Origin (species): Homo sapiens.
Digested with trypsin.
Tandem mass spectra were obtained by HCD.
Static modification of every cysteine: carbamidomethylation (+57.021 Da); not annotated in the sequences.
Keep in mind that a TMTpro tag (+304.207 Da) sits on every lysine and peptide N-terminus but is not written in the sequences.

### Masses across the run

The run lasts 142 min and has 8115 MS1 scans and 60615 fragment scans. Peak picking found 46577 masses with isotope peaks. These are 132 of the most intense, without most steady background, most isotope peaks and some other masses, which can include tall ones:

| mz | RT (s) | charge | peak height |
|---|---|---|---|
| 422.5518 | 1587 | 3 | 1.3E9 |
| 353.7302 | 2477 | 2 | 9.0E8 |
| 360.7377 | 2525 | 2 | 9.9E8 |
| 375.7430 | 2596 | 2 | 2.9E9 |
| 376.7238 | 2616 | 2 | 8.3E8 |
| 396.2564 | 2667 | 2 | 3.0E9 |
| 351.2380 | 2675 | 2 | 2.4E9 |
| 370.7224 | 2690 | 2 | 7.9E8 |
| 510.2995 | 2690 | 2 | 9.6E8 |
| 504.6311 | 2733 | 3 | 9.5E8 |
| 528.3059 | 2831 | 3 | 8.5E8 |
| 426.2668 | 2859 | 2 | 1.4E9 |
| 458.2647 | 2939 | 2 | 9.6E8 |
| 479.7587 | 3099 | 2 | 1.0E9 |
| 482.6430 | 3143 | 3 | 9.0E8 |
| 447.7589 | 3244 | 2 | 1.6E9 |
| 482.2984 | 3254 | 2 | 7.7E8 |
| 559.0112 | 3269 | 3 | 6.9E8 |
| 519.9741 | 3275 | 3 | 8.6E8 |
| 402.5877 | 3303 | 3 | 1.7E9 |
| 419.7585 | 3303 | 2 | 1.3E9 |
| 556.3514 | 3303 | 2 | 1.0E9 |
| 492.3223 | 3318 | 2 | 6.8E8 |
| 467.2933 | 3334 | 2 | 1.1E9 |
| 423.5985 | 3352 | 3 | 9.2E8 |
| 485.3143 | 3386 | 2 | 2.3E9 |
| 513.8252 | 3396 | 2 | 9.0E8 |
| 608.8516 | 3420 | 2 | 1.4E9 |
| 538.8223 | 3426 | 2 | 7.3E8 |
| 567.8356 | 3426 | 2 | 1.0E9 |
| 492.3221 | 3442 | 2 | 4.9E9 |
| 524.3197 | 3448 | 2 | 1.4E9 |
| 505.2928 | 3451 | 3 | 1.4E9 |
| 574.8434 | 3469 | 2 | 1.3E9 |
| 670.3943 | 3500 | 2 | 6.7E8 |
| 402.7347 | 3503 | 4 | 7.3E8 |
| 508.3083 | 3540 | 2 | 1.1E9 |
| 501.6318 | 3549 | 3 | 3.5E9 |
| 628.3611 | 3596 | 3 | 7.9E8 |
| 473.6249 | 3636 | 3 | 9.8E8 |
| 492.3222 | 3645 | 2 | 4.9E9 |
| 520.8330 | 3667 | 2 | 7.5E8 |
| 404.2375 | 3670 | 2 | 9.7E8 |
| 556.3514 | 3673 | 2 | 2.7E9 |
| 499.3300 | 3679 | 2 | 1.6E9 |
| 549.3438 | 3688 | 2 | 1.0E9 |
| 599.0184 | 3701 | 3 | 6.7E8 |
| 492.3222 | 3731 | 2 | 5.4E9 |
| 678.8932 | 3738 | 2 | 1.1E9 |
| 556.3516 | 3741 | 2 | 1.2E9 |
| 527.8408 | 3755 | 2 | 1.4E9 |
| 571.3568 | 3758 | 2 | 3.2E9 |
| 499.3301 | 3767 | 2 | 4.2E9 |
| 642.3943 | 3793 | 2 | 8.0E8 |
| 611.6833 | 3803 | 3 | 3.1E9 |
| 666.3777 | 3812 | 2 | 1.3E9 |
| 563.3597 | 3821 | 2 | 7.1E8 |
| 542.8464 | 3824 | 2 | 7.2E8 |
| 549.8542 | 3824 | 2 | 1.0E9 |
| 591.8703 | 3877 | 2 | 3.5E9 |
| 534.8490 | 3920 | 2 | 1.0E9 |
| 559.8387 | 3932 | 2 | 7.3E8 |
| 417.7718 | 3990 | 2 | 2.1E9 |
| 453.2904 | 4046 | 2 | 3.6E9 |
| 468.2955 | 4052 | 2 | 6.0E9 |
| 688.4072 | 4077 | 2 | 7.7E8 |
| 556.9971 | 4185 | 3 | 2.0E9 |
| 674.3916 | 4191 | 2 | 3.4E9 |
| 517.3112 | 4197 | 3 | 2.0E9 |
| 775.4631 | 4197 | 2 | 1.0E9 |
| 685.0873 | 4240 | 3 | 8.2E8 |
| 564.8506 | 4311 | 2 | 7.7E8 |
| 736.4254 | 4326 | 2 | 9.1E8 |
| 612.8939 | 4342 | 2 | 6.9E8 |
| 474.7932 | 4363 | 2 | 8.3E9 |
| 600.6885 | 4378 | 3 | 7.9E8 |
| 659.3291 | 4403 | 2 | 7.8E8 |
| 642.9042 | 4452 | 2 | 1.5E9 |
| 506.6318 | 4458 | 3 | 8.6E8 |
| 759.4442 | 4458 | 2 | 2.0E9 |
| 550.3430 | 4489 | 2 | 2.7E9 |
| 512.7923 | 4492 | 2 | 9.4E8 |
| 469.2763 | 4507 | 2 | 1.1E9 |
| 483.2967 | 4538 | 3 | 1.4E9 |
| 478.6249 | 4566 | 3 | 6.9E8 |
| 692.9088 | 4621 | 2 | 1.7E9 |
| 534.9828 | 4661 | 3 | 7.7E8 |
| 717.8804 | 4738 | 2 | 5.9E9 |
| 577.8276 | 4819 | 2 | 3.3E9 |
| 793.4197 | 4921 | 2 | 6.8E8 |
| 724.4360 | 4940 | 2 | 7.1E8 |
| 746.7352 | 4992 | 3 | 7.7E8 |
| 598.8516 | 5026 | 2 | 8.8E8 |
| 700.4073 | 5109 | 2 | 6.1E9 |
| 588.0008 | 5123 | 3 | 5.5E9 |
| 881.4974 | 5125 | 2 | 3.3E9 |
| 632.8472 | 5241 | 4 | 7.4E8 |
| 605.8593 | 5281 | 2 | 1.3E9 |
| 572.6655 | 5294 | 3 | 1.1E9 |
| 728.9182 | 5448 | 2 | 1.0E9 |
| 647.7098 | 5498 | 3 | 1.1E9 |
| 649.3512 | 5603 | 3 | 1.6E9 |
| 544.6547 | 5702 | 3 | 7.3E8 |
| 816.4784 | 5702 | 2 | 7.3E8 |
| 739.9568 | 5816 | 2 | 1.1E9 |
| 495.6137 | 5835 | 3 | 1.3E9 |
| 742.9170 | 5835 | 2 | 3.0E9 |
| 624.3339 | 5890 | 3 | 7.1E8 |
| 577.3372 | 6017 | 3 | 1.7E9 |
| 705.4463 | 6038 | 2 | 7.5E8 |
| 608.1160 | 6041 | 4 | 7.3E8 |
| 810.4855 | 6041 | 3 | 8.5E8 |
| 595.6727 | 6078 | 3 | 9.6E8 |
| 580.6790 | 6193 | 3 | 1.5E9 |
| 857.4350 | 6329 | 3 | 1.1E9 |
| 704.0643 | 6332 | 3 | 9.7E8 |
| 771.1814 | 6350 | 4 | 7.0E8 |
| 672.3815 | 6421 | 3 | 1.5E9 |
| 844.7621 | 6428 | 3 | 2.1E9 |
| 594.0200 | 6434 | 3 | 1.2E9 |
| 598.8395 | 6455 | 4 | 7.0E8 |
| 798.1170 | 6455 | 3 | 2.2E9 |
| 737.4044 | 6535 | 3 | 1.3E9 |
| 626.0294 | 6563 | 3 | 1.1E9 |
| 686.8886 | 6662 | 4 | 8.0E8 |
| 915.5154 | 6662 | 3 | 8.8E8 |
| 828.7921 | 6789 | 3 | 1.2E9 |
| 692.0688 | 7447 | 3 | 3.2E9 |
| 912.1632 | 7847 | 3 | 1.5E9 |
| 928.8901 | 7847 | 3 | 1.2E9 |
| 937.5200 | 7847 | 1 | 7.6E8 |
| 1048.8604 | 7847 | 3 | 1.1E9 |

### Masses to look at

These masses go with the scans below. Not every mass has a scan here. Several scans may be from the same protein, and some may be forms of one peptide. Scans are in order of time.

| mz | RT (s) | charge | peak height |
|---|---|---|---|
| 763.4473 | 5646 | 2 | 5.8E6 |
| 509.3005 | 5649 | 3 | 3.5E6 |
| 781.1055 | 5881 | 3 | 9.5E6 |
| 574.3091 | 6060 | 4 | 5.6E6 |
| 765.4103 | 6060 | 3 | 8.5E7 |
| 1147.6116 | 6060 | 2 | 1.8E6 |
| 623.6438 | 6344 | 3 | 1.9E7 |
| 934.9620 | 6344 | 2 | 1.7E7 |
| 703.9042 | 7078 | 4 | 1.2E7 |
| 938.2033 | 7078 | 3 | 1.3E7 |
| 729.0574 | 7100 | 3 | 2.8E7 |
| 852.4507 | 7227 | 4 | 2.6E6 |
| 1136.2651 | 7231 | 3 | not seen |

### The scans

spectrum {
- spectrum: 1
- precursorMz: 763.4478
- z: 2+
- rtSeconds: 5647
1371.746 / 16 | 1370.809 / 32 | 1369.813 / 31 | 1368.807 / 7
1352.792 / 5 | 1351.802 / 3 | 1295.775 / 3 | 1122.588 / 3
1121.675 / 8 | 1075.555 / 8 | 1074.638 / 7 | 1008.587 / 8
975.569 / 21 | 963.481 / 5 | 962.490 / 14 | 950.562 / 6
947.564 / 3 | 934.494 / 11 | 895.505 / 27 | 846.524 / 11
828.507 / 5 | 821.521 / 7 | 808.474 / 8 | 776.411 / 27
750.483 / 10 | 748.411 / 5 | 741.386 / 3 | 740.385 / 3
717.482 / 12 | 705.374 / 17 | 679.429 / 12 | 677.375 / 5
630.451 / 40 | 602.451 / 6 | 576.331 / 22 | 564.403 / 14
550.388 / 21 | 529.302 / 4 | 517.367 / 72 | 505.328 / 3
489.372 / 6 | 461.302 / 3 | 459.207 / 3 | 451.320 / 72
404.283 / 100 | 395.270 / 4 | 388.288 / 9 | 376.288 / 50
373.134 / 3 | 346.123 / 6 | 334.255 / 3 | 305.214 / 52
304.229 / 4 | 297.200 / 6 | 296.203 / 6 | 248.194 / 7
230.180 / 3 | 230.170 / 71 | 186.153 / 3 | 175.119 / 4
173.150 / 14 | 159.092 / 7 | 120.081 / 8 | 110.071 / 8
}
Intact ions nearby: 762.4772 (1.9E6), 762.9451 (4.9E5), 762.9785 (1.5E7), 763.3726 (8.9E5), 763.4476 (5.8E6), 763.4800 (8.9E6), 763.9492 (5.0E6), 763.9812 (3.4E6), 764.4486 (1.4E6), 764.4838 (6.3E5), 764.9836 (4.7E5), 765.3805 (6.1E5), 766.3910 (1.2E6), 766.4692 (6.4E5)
Rank 1: VGDEAWIK
How sure: 99%
Ions assigned:
159.092  Imm-W
305.214  tag ion
373.134  internal-GDEA
376.288  a1
404.283  b1
451.320  y1
461.302  b2
564.403  y2
576.331  b3
677.375  a4
705.374  b4
748.411  a5
750.483  y3
776.411  b5
821.521  y4
934.494  a6
950.562  y5
962.490  b6
Probably mixed in: VLISEEVK/2 at m/z 762.98, with b2 517.367, y2 550.388, b3 630.451, y3 679.429, b4 717.482, y4 808.474, b5 846.524, y5 895.505, b6 975.569, y6 1008.587, b7 1074.638, y7 1121.675

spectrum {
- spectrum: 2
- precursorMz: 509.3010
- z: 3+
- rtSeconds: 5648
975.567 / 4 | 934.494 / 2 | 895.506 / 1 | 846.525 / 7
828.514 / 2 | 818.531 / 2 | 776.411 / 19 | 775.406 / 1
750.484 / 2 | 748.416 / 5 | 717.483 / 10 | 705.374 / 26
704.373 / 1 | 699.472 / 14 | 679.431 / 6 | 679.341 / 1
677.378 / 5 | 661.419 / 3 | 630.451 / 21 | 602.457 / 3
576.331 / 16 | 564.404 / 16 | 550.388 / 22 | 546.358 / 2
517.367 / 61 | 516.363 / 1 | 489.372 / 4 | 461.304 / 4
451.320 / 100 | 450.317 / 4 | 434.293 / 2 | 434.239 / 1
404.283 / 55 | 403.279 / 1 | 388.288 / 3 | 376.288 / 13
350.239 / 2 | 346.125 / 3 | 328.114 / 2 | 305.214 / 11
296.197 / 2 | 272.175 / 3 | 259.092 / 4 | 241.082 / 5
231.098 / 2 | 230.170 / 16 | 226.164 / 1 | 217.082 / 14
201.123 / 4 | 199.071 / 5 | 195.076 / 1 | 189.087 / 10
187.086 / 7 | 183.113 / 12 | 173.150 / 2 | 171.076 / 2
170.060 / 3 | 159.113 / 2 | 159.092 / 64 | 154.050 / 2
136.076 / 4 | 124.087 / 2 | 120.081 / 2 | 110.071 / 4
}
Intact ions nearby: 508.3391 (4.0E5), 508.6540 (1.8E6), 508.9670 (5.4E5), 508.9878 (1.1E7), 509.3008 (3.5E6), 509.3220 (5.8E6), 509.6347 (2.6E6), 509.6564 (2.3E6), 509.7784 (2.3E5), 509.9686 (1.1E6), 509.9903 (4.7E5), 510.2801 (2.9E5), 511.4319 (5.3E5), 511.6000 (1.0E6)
Same neutral mass as scan 1, in a different charge state and at about the same time. Shared peaks include that scan's b1, b2, b3, b4, b5, y1, y2 and y3.
Rank 1: VGDEAWIK
How sure: 99%
Ions assigned:
159.092  Imm-W
226.164  y1++
305.214  tag ion
376.288  a1
404.283  b1
434.293  y1-NH3
451.320  y1
461.304  b2
564.404  y2
576.331  b3
677.378  a4
705.374  b4
748.416  a5
750.484  y3
776.411  b5
Probably mixed in: VLISEEVK/3 at m/z 508.99, with b2 517.367, y2 550.388, b3 630.451, y3 679.431, b4 717.483, b5 846.525, y5 895.506, b6 975.567

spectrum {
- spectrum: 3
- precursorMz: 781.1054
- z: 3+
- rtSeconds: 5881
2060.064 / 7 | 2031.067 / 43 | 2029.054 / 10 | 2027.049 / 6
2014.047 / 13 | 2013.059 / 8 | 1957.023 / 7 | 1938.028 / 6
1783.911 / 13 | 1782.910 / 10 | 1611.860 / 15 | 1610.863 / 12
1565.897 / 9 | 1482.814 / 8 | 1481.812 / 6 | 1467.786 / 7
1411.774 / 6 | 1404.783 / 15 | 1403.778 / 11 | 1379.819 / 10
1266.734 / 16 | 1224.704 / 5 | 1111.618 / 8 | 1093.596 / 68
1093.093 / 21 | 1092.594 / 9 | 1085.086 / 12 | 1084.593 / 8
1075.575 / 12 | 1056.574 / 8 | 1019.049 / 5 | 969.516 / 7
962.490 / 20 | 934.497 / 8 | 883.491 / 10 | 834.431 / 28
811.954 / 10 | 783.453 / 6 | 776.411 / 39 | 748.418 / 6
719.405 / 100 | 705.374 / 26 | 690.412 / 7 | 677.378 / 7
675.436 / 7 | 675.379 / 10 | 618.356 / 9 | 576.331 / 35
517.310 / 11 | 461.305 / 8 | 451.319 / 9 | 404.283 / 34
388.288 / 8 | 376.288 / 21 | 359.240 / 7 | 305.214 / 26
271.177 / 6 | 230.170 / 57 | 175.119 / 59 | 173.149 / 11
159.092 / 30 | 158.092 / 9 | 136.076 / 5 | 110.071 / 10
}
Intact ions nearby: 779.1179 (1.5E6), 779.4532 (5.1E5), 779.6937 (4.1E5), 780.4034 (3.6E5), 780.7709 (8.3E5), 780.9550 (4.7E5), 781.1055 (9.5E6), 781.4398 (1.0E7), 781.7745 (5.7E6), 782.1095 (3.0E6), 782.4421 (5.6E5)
Compared with scan 2, the neutral mass is about 815.41 Da heavier. Shared peaks include scan 2's b1, b2, b3, b4 and b5. Moved by the same mass: that scan's y1 to 1266.734 (y9 here), y2 to 1379.819 (y10 here), y3 to 1565.897 (y11 here).
Rank 1: VGDEAWIKDTTGTALR
How sure: 99%
Ions assigned:
158.092  y1-NH3
159.092  Imm-W
175.119  y1
271.177  y2-NH3
305.214  tag ion
359.240  y3
376.288  a1
404.283  b1
461.305  b2
517.310  y5
576.331  b3
618.356  y6
677.378  a4
690.412  y10++
705.374  b4
719.405  y7
748.418  a5
776.411  b5
783.453  y11++
811.954  b9++
834.431  y8
883.491  y13++
934.497  a6
962.490  b6
969.516  y15++
1019.049  b14-NH3++
1075.575  b7
1266.734  y9
1379.819  y10
1565.897  y11
1938.028  y15

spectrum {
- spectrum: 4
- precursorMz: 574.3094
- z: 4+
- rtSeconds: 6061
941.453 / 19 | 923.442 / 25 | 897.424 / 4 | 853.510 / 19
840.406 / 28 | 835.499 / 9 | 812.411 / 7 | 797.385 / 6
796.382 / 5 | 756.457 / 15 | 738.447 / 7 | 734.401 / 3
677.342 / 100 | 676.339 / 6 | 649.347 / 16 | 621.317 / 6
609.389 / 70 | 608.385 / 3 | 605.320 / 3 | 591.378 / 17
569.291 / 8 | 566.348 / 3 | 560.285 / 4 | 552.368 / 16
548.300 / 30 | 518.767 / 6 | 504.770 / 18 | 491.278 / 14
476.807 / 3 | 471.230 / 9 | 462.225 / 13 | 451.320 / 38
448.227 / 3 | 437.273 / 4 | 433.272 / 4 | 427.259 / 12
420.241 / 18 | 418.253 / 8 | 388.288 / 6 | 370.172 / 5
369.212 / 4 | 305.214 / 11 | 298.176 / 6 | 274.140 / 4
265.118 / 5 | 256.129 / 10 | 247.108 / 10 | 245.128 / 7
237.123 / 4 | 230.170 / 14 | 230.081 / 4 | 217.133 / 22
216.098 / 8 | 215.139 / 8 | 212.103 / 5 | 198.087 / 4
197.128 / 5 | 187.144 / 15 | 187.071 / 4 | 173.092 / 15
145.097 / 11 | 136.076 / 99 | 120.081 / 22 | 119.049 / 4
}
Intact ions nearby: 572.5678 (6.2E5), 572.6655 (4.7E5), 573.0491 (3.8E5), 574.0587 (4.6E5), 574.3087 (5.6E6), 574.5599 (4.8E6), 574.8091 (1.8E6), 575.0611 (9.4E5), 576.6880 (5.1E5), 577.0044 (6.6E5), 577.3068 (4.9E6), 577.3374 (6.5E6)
Rank 1: DAGEYTITATNPFGTK
How sure: 99%
Ions assigned:
120.081  Imm-F
136.076  Imm-Y
145.097  internal-TA-CO
173.092  internal-TA
187.071  internal-GE
187.144  internal-TI-CO
197.128  internal-TI-H2O
198.087  internal-TN-H2O
212.103  internal-NP
215.139  internal-TI
216.098  internal-TN
217.133  internal-PF-CO
237.123  internal-YT-CO
245.128  internal-PF
247.108  internal-YT-H2O
256.129  internal-TAT-H2O
265.118  internal-YT
274.140  internal-TAT
305.214  tag ion
418.253  y5-H2O++
420.241  b1
427.259  y5++
451.320  y1
491.278  b2
548.300  b3
552.368  y2
591.378  y3-H2O
609.389  y3
649.347  a4
677.342  b4
738.447  y4-H2O
756.457  y4
812.411  a5
835.499  y5-H2O
840.406  b5
853.510  y5
923.442  b6-H2O
941.453  b6

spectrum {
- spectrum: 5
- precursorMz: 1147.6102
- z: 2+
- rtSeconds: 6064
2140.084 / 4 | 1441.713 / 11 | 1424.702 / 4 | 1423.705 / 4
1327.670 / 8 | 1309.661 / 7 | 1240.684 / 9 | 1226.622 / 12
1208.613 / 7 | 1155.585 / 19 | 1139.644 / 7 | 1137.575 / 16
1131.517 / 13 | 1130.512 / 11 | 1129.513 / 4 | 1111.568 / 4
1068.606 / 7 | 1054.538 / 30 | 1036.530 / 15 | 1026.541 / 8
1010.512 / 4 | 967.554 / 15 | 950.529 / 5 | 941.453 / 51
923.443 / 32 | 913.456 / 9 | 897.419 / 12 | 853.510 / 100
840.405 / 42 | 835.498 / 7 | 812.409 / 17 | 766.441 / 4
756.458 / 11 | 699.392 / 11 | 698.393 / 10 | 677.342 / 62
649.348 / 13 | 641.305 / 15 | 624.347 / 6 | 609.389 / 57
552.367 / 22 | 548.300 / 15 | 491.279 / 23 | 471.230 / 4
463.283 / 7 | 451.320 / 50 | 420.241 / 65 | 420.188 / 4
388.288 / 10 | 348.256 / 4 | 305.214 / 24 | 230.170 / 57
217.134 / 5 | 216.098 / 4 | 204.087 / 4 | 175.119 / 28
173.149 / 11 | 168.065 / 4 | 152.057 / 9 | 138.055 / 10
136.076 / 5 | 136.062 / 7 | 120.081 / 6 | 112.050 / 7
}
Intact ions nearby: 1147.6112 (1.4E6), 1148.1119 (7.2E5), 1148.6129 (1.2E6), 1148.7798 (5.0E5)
Same neutral mass as scan 4, in a different charge state and at about the same time. Shared peaks include that scan's b4, b5, b6, y1, y2, y3, y4 and y5.
Rank 1: DAGEYTITATNPFGTK
How sure: 99%
Ions assigned:
120.081  Imm-F
136.076  Imm-Y
216.098  internal-TN
305.214  tag ion
420.241  b1
451.320  y1
463.283  a2
491.279  b2
548.300  b3
552.367  y2
609.389  y3
649.348  a4
677.342  b4
756.458  y4
812.409  a5
835.498  y5-H2O
840.405  b5
853.510  y5
913.456  a6
923.443  b6-H2O
941.453  b6
950.529  y6-NH3
967.554  y6
1026.541  a7
1036.530  b7-H2O
1054.538  b7
1068.606  y7
1137.575  b8-H2O
1139.644  y8
1155.585  b8
1208.613  b9-H2O
1226.622  b9
1240.684  y9
1309.661  b10-H2O
1327.670  b10
1423.705  b11-H2O
1424.702  b11-H2O isotope
1441.713  b11

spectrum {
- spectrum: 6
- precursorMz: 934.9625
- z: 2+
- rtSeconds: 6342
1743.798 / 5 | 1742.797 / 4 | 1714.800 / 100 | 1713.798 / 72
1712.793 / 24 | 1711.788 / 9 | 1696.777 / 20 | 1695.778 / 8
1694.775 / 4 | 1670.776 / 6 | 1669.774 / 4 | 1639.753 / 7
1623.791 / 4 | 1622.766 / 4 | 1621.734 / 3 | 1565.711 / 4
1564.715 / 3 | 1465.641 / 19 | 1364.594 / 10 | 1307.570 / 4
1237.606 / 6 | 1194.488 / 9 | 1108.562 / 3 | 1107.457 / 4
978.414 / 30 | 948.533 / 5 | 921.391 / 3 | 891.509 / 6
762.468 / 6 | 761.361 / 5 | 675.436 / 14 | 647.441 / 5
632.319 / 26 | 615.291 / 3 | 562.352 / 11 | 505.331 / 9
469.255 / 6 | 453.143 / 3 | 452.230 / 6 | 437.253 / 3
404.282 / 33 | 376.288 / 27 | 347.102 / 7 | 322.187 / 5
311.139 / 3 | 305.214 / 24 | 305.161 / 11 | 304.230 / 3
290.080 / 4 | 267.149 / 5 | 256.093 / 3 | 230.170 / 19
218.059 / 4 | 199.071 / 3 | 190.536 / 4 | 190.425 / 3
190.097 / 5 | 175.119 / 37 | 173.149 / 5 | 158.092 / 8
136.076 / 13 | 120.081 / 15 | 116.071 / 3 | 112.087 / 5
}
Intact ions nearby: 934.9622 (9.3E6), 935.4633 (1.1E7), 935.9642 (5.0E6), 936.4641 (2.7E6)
Rank 1: VTGLSEGCEYFFR
How sure: 99%
Ions assigned:
112.087  Imm-R-NH3
120.081  Imm-F
136.076  Imm-Y
158.092  y1-NH3
175.119  y1
218.059  internal-GC
290.080  internal-CE
305.161  y2-NH3
305.214  tag ion
311.139  internal-YF
322.187  y2
347.102  internal-EGC
376.288  a1
404.282  b1
452.230  y3-NH3
453.143  internal-CEY
469.255  y3
505.331  b2
562.352  b3
615.291  y4-NH3
632.319  y4
647.441  a4
675.436  b4
761.361  y5
762.468  b5
891.509  b6
921.391  y6
948.533  b7
978.414  y7
1107.457  y8
1108.562  b8
1194.488  y9
1237.606  b9
1307.570  y10
1364.594  y11
1465.641  y12

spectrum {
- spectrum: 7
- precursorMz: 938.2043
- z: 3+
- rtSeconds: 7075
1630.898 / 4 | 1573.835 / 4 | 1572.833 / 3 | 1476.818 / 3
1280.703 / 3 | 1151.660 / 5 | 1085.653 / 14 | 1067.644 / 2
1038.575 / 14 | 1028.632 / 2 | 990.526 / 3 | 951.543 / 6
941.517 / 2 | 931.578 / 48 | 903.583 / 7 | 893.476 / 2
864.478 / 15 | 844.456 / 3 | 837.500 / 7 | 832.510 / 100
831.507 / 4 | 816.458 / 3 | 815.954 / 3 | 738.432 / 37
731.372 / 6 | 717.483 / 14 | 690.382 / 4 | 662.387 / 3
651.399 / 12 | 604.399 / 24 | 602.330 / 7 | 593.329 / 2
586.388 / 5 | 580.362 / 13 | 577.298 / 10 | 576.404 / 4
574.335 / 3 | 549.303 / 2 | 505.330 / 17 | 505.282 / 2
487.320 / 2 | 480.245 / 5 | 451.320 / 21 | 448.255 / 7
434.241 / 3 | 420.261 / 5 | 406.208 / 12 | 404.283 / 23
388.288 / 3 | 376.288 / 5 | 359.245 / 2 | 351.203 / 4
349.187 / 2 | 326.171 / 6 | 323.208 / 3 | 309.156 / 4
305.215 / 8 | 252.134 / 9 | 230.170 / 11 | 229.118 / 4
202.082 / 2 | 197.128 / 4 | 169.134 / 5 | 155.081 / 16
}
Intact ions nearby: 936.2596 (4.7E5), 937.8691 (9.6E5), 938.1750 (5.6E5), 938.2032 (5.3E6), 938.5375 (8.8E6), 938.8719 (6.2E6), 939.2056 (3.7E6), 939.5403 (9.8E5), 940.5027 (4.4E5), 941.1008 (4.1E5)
Rank 1: VTVLDVPGPPGPVEISNVSAEK
How sure: 99%
Ions assigned:
155.081  internal-PG
169.134  internal-VP-CO
197.128  internal-VP
202.082  internal-SN
229.118  internal-LD
252.134  internal-PGP
305.215  tag ion
309.156  internal-GPPG
326.171  internal-PVE
349.187  internal-PGPP
351.203  internal-VPGP
376.288  a1
404.283  b1
406.208  internal-PGPPG
448.255  internal-PPGPV
451.320  y1
480.245  internal-PGPVE
487.320  b2-H2O
505.330  b2
576.404  a3
577.298  internal-PPGPVE
580.362  y2
586.388  b3-H2O
593.329  internal-PGPVEI
604.399  b3
651.399  y3
690.382  y10++
717.483  b4
738.432  y4
815.954  y13++
816.458  y13++ isotope
832.510  b5
837.500  y5
864.478  y14++
903.583  a6
931.578  b6
941.517  y16++
951.543  y6
1028.632  b7
1038.575  y7
1067.644  b8-H2O
1085.653  b8
1151.660  y8
1280.703  y9
1476.818  y11
1630.898  y13

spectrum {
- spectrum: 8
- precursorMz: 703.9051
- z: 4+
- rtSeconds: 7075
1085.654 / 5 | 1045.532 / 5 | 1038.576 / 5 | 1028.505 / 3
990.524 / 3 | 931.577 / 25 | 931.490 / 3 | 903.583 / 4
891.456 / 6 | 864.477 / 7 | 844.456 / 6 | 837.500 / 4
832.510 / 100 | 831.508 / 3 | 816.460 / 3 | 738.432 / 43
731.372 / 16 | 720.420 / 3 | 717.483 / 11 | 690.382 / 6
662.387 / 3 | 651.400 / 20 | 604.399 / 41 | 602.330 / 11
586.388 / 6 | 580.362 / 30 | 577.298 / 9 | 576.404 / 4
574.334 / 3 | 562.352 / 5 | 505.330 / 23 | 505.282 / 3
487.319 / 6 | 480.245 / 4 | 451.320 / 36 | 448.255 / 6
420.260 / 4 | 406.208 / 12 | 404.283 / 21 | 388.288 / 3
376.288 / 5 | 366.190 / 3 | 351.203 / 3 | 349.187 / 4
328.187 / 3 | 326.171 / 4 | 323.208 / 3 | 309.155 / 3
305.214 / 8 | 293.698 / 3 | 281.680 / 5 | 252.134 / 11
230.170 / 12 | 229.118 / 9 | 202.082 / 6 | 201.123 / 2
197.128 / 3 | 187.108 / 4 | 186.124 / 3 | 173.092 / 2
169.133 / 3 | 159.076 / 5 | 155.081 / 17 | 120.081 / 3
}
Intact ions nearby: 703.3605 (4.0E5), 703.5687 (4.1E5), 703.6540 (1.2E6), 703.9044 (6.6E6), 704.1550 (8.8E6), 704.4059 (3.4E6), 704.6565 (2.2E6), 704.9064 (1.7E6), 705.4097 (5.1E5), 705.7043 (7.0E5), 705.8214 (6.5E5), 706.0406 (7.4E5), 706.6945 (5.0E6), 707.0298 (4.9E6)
Same neutral mass as scan 7, in a different charge state and at about the same time. Shared peaks include scan 7's y1, y2, y3, y4, y5, y7, y10++ and y14++.
Rank 1: VTVLDVPGPPGPVEISNVSAEK
How sure: 99%
Ions assigned:
155.081  internal-PG
159.076  internal-SA
169.133  internal-VP-CO
187.108  internal-VS
197.128  internal-VP
201.123  internal-TV
202.082  internal-SN
229.118  internal-LD
252.134  internal-PGP
281.680  y2-H2O++
305.214  tag ion
309.155  internal-GPPG
326.171  internal-PVE
328.187  internal-VLD
349.187  internal-PGPP
351.203  internal-VPGP
376.288  a1
404.283  b1
406.208  internal-PGPPG
448.255  internal-PPGPV
451.320  y1
480.245  internal-PGPVE
487.319  b2-H2O
505.330  b2
562.352  y2-H2O
576.404  a3
577.298  internal-PPGPVE
580.362  y2
586.388  b3-H2O
604.399  b3
651.400  y3
690.382  y10++
717.483  b4
720.420  y4-H2O
738.432  y4
832.510  b5
837.500  y5
864.477  y14++
903.583  a6
931.577  b6
1038.576  y7
1085.654  b8

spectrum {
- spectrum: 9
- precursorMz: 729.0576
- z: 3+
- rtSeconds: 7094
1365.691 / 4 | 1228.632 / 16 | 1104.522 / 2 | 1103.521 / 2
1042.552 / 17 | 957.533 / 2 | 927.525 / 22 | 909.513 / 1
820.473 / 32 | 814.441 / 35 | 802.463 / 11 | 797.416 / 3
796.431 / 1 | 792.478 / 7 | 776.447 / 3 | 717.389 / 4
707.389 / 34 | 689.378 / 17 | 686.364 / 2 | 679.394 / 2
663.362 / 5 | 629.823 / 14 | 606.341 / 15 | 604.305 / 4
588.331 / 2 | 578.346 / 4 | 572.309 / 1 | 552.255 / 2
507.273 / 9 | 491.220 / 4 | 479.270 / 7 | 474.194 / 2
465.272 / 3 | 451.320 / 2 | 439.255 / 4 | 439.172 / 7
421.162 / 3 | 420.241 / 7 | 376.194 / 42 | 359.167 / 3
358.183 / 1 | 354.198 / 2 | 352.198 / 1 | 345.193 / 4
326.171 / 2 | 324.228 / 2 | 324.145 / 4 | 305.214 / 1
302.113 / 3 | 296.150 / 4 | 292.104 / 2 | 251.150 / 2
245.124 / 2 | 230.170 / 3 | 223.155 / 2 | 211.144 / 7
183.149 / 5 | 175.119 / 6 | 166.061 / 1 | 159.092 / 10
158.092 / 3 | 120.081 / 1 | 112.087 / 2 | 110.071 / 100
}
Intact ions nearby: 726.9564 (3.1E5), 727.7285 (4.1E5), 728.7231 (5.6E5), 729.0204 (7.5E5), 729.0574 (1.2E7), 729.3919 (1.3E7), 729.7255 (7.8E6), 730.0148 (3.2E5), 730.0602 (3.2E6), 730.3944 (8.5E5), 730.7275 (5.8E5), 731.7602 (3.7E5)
Rank 1: DSVTLHWDLPLIDGGSR
How sure: 99%
Ions assigned:
110.071  Imm-H
112.087  Imm-R-NH3
158.092  y1-NH3
159.092  Imm-W
175.119  y1
183.149  internal-LP-CO
211.144  internal-LP
223.155  internal-LH-CO
245.124  y2-NH3
251.150  internal-LH
296.150  internal-HW-CO
302.113  internal-WD
305.214  tag ion
324.145  internal-HW
324.228  internal-LPL
326.171  internal-DLP
352.198  internal-TLH
358.183  y4-H2O
359.167  y4-NH3
376.194  y4
420.241  b1
439.172  internal-HWD
439.255  internal-DLPL
474.194  y5-NH3
479.270  b6++
491.220  y5
507.273  b2
552.255  internal-LHWD
572.309  b7++
578.346  a3
588.331  b3-H2O
604.305  y6
606.341  b3
629.823  b8++
679.394  a4
686.364  b9++
689.378  b4-H2O
707.389  b4
717.389  y7
792.478  a5
796.431  y8-H2O
797.416  y8-NH3
802.463  b5-H2O
814.441  y8
820.473  b5
909.513  y9-H2O
927.525  y9
957.533  b6
1042.552  y10
1228.632  y11
1365.691  y12

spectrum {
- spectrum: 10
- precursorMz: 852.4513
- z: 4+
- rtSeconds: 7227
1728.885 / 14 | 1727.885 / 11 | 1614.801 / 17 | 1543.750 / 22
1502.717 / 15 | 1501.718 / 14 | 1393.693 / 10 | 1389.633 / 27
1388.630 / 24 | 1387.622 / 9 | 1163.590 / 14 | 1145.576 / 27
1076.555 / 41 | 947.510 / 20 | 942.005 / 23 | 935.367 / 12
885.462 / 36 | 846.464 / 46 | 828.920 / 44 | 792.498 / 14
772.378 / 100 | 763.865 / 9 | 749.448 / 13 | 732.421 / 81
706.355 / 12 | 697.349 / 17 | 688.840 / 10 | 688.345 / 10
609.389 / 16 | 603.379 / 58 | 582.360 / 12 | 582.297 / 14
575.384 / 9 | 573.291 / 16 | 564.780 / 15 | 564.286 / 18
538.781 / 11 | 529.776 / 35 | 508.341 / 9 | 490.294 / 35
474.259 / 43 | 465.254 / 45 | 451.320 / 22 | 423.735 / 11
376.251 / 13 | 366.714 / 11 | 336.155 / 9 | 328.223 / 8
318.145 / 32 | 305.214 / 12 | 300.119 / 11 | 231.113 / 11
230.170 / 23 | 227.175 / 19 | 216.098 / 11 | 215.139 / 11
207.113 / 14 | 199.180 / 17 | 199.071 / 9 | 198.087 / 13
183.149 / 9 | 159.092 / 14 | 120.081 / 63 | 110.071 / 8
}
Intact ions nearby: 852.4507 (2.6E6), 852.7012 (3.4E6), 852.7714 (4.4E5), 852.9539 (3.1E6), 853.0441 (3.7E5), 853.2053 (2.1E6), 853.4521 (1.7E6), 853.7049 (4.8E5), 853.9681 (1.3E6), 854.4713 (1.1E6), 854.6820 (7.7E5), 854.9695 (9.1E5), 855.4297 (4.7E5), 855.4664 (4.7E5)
Rank 1: ANIENTESFTLLIIPECNRYDTGK
How sure: 99%
Ions assigned:
120.081  Imm-F
198.087  internal-NT-H2O
199.180  internal-LL-CO
215.139  internal-TL
216.098  internal-NT
227.175  internal-LL
305.214  tag ion
318.145  internal-SFT-H2O
328.223  internal-TLL
336.155  internal-SFT
376.251  b1
451.320  y1
490.294  b2
508.341  y2
575.384  a3
603.379  b3
609.389  y3
732.421  b4
763.865  y10-NH3++
772.378  y10++
828.920  y11++
846.464  b5
885.462  y12++
942.005  y13++
947.510  b6
1076.555  b7
1145.576  b8-H2O
1163.590  b8
1393.693  b10-H2O
1543.750  y10

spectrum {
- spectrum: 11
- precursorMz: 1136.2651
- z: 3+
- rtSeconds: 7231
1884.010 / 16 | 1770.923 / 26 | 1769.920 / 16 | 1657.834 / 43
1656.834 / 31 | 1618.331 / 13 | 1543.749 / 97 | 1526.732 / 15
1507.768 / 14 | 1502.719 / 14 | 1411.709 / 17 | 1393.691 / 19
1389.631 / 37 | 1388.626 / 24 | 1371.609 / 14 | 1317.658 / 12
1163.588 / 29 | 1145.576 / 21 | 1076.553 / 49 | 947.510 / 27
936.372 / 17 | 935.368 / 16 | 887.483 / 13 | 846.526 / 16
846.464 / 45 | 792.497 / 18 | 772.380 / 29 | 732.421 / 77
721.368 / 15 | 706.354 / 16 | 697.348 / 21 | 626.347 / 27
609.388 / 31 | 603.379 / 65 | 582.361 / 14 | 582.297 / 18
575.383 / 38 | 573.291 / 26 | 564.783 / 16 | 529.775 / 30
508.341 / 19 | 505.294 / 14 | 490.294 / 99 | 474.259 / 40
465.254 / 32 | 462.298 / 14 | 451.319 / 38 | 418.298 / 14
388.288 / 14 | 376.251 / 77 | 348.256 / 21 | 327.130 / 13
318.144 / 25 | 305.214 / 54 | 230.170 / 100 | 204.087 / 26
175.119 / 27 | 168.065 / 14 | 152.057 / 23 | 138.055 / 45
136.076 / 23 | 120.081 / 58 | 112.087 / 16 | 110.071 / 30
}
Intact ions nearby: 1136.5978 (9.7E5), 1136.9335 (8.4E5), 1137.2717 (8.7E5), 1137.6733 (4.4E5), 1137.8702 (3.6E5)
The same neutral mass as scan 10, in a different charge state and at about the same time. Shared peaks include scan 10's b6, b7, b8, y1, y2, y3, y10 and y10++.
Rank 1: ANIENTESFTLLIIPECNRYDTGK
How sure: 99%
Ions assigned:
112.087  Imm-R-NH3
120.081  Imm-F
136.076  Imm-Y
305.214  tag ion
348.256  a1
376.251  b1
451.319  y1
462.298  a2
490.294  b2
508.341  y2
575.383  a3
603.379  b3
609.388  y3
732.421  b4
772.380  y10++
846.464  b5
887.483  y5
947.510  b6
1076.553  b7
1145.576  b8-H2O
1163.588  b8
1317.658  y8
1393.691  b10-H2O
1411.709  b10
1507.768  b11-NH3
1526.732  y10-NH3
1543.749  y10
1656.834  y11
1657.834  y11 isotope
1769.920  y12
1770.923  y12 isotope

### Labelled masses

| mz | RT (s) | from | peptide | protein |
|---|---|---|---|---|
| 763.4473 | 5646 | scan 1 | VGDEAWIK | TTN |
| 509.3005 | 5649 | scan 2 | VGDEAWIK | TTN |
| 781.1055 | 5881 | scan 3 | VGDEAWIKDTTGTALR | TTN |
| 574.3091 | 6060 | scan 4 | DAGEYTITATNPFGTK | TTN |
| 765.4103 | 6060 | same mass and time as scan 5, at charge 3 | DAGEYTITATNPFGTK | TTN |
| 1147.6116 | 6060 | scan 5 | DAGEYTITATNPFGTK | TTN |
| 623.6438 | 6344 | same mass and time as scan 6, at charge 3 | VTGLSEGCEYFFR | TTN |
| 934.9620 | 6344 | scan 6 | VTGLSEGCEYFFR | TTN |
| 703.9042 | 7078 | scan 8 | VTVLDVPGPPGPVEISNVSAEK | TTN |
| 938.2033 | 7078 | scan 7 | VTVLDVPGPPGPVEISNVSAEK | TTN |
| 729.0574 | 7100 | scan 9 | DSVTLHWDLPLIDGGSR | TTN |
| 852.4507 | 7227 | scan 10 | ANIENTESFTLLIIPECNRYDTGK | TTN |
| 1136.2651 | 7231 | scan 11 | ANIENTESFTLLIIPECNRYDTGK | TTN |

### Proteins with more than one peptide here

- Scans 1, 2, 3, 4, 5, 6, 7, 8, 9, 10 and 11: 7 peptides of Titin (TTN, Q8WZ42). These scans cover residues 21373-21388, 21394-21415, 21641-21656, 21748-21771, 21809-21825 and 21855-21867 of its 34350 residues.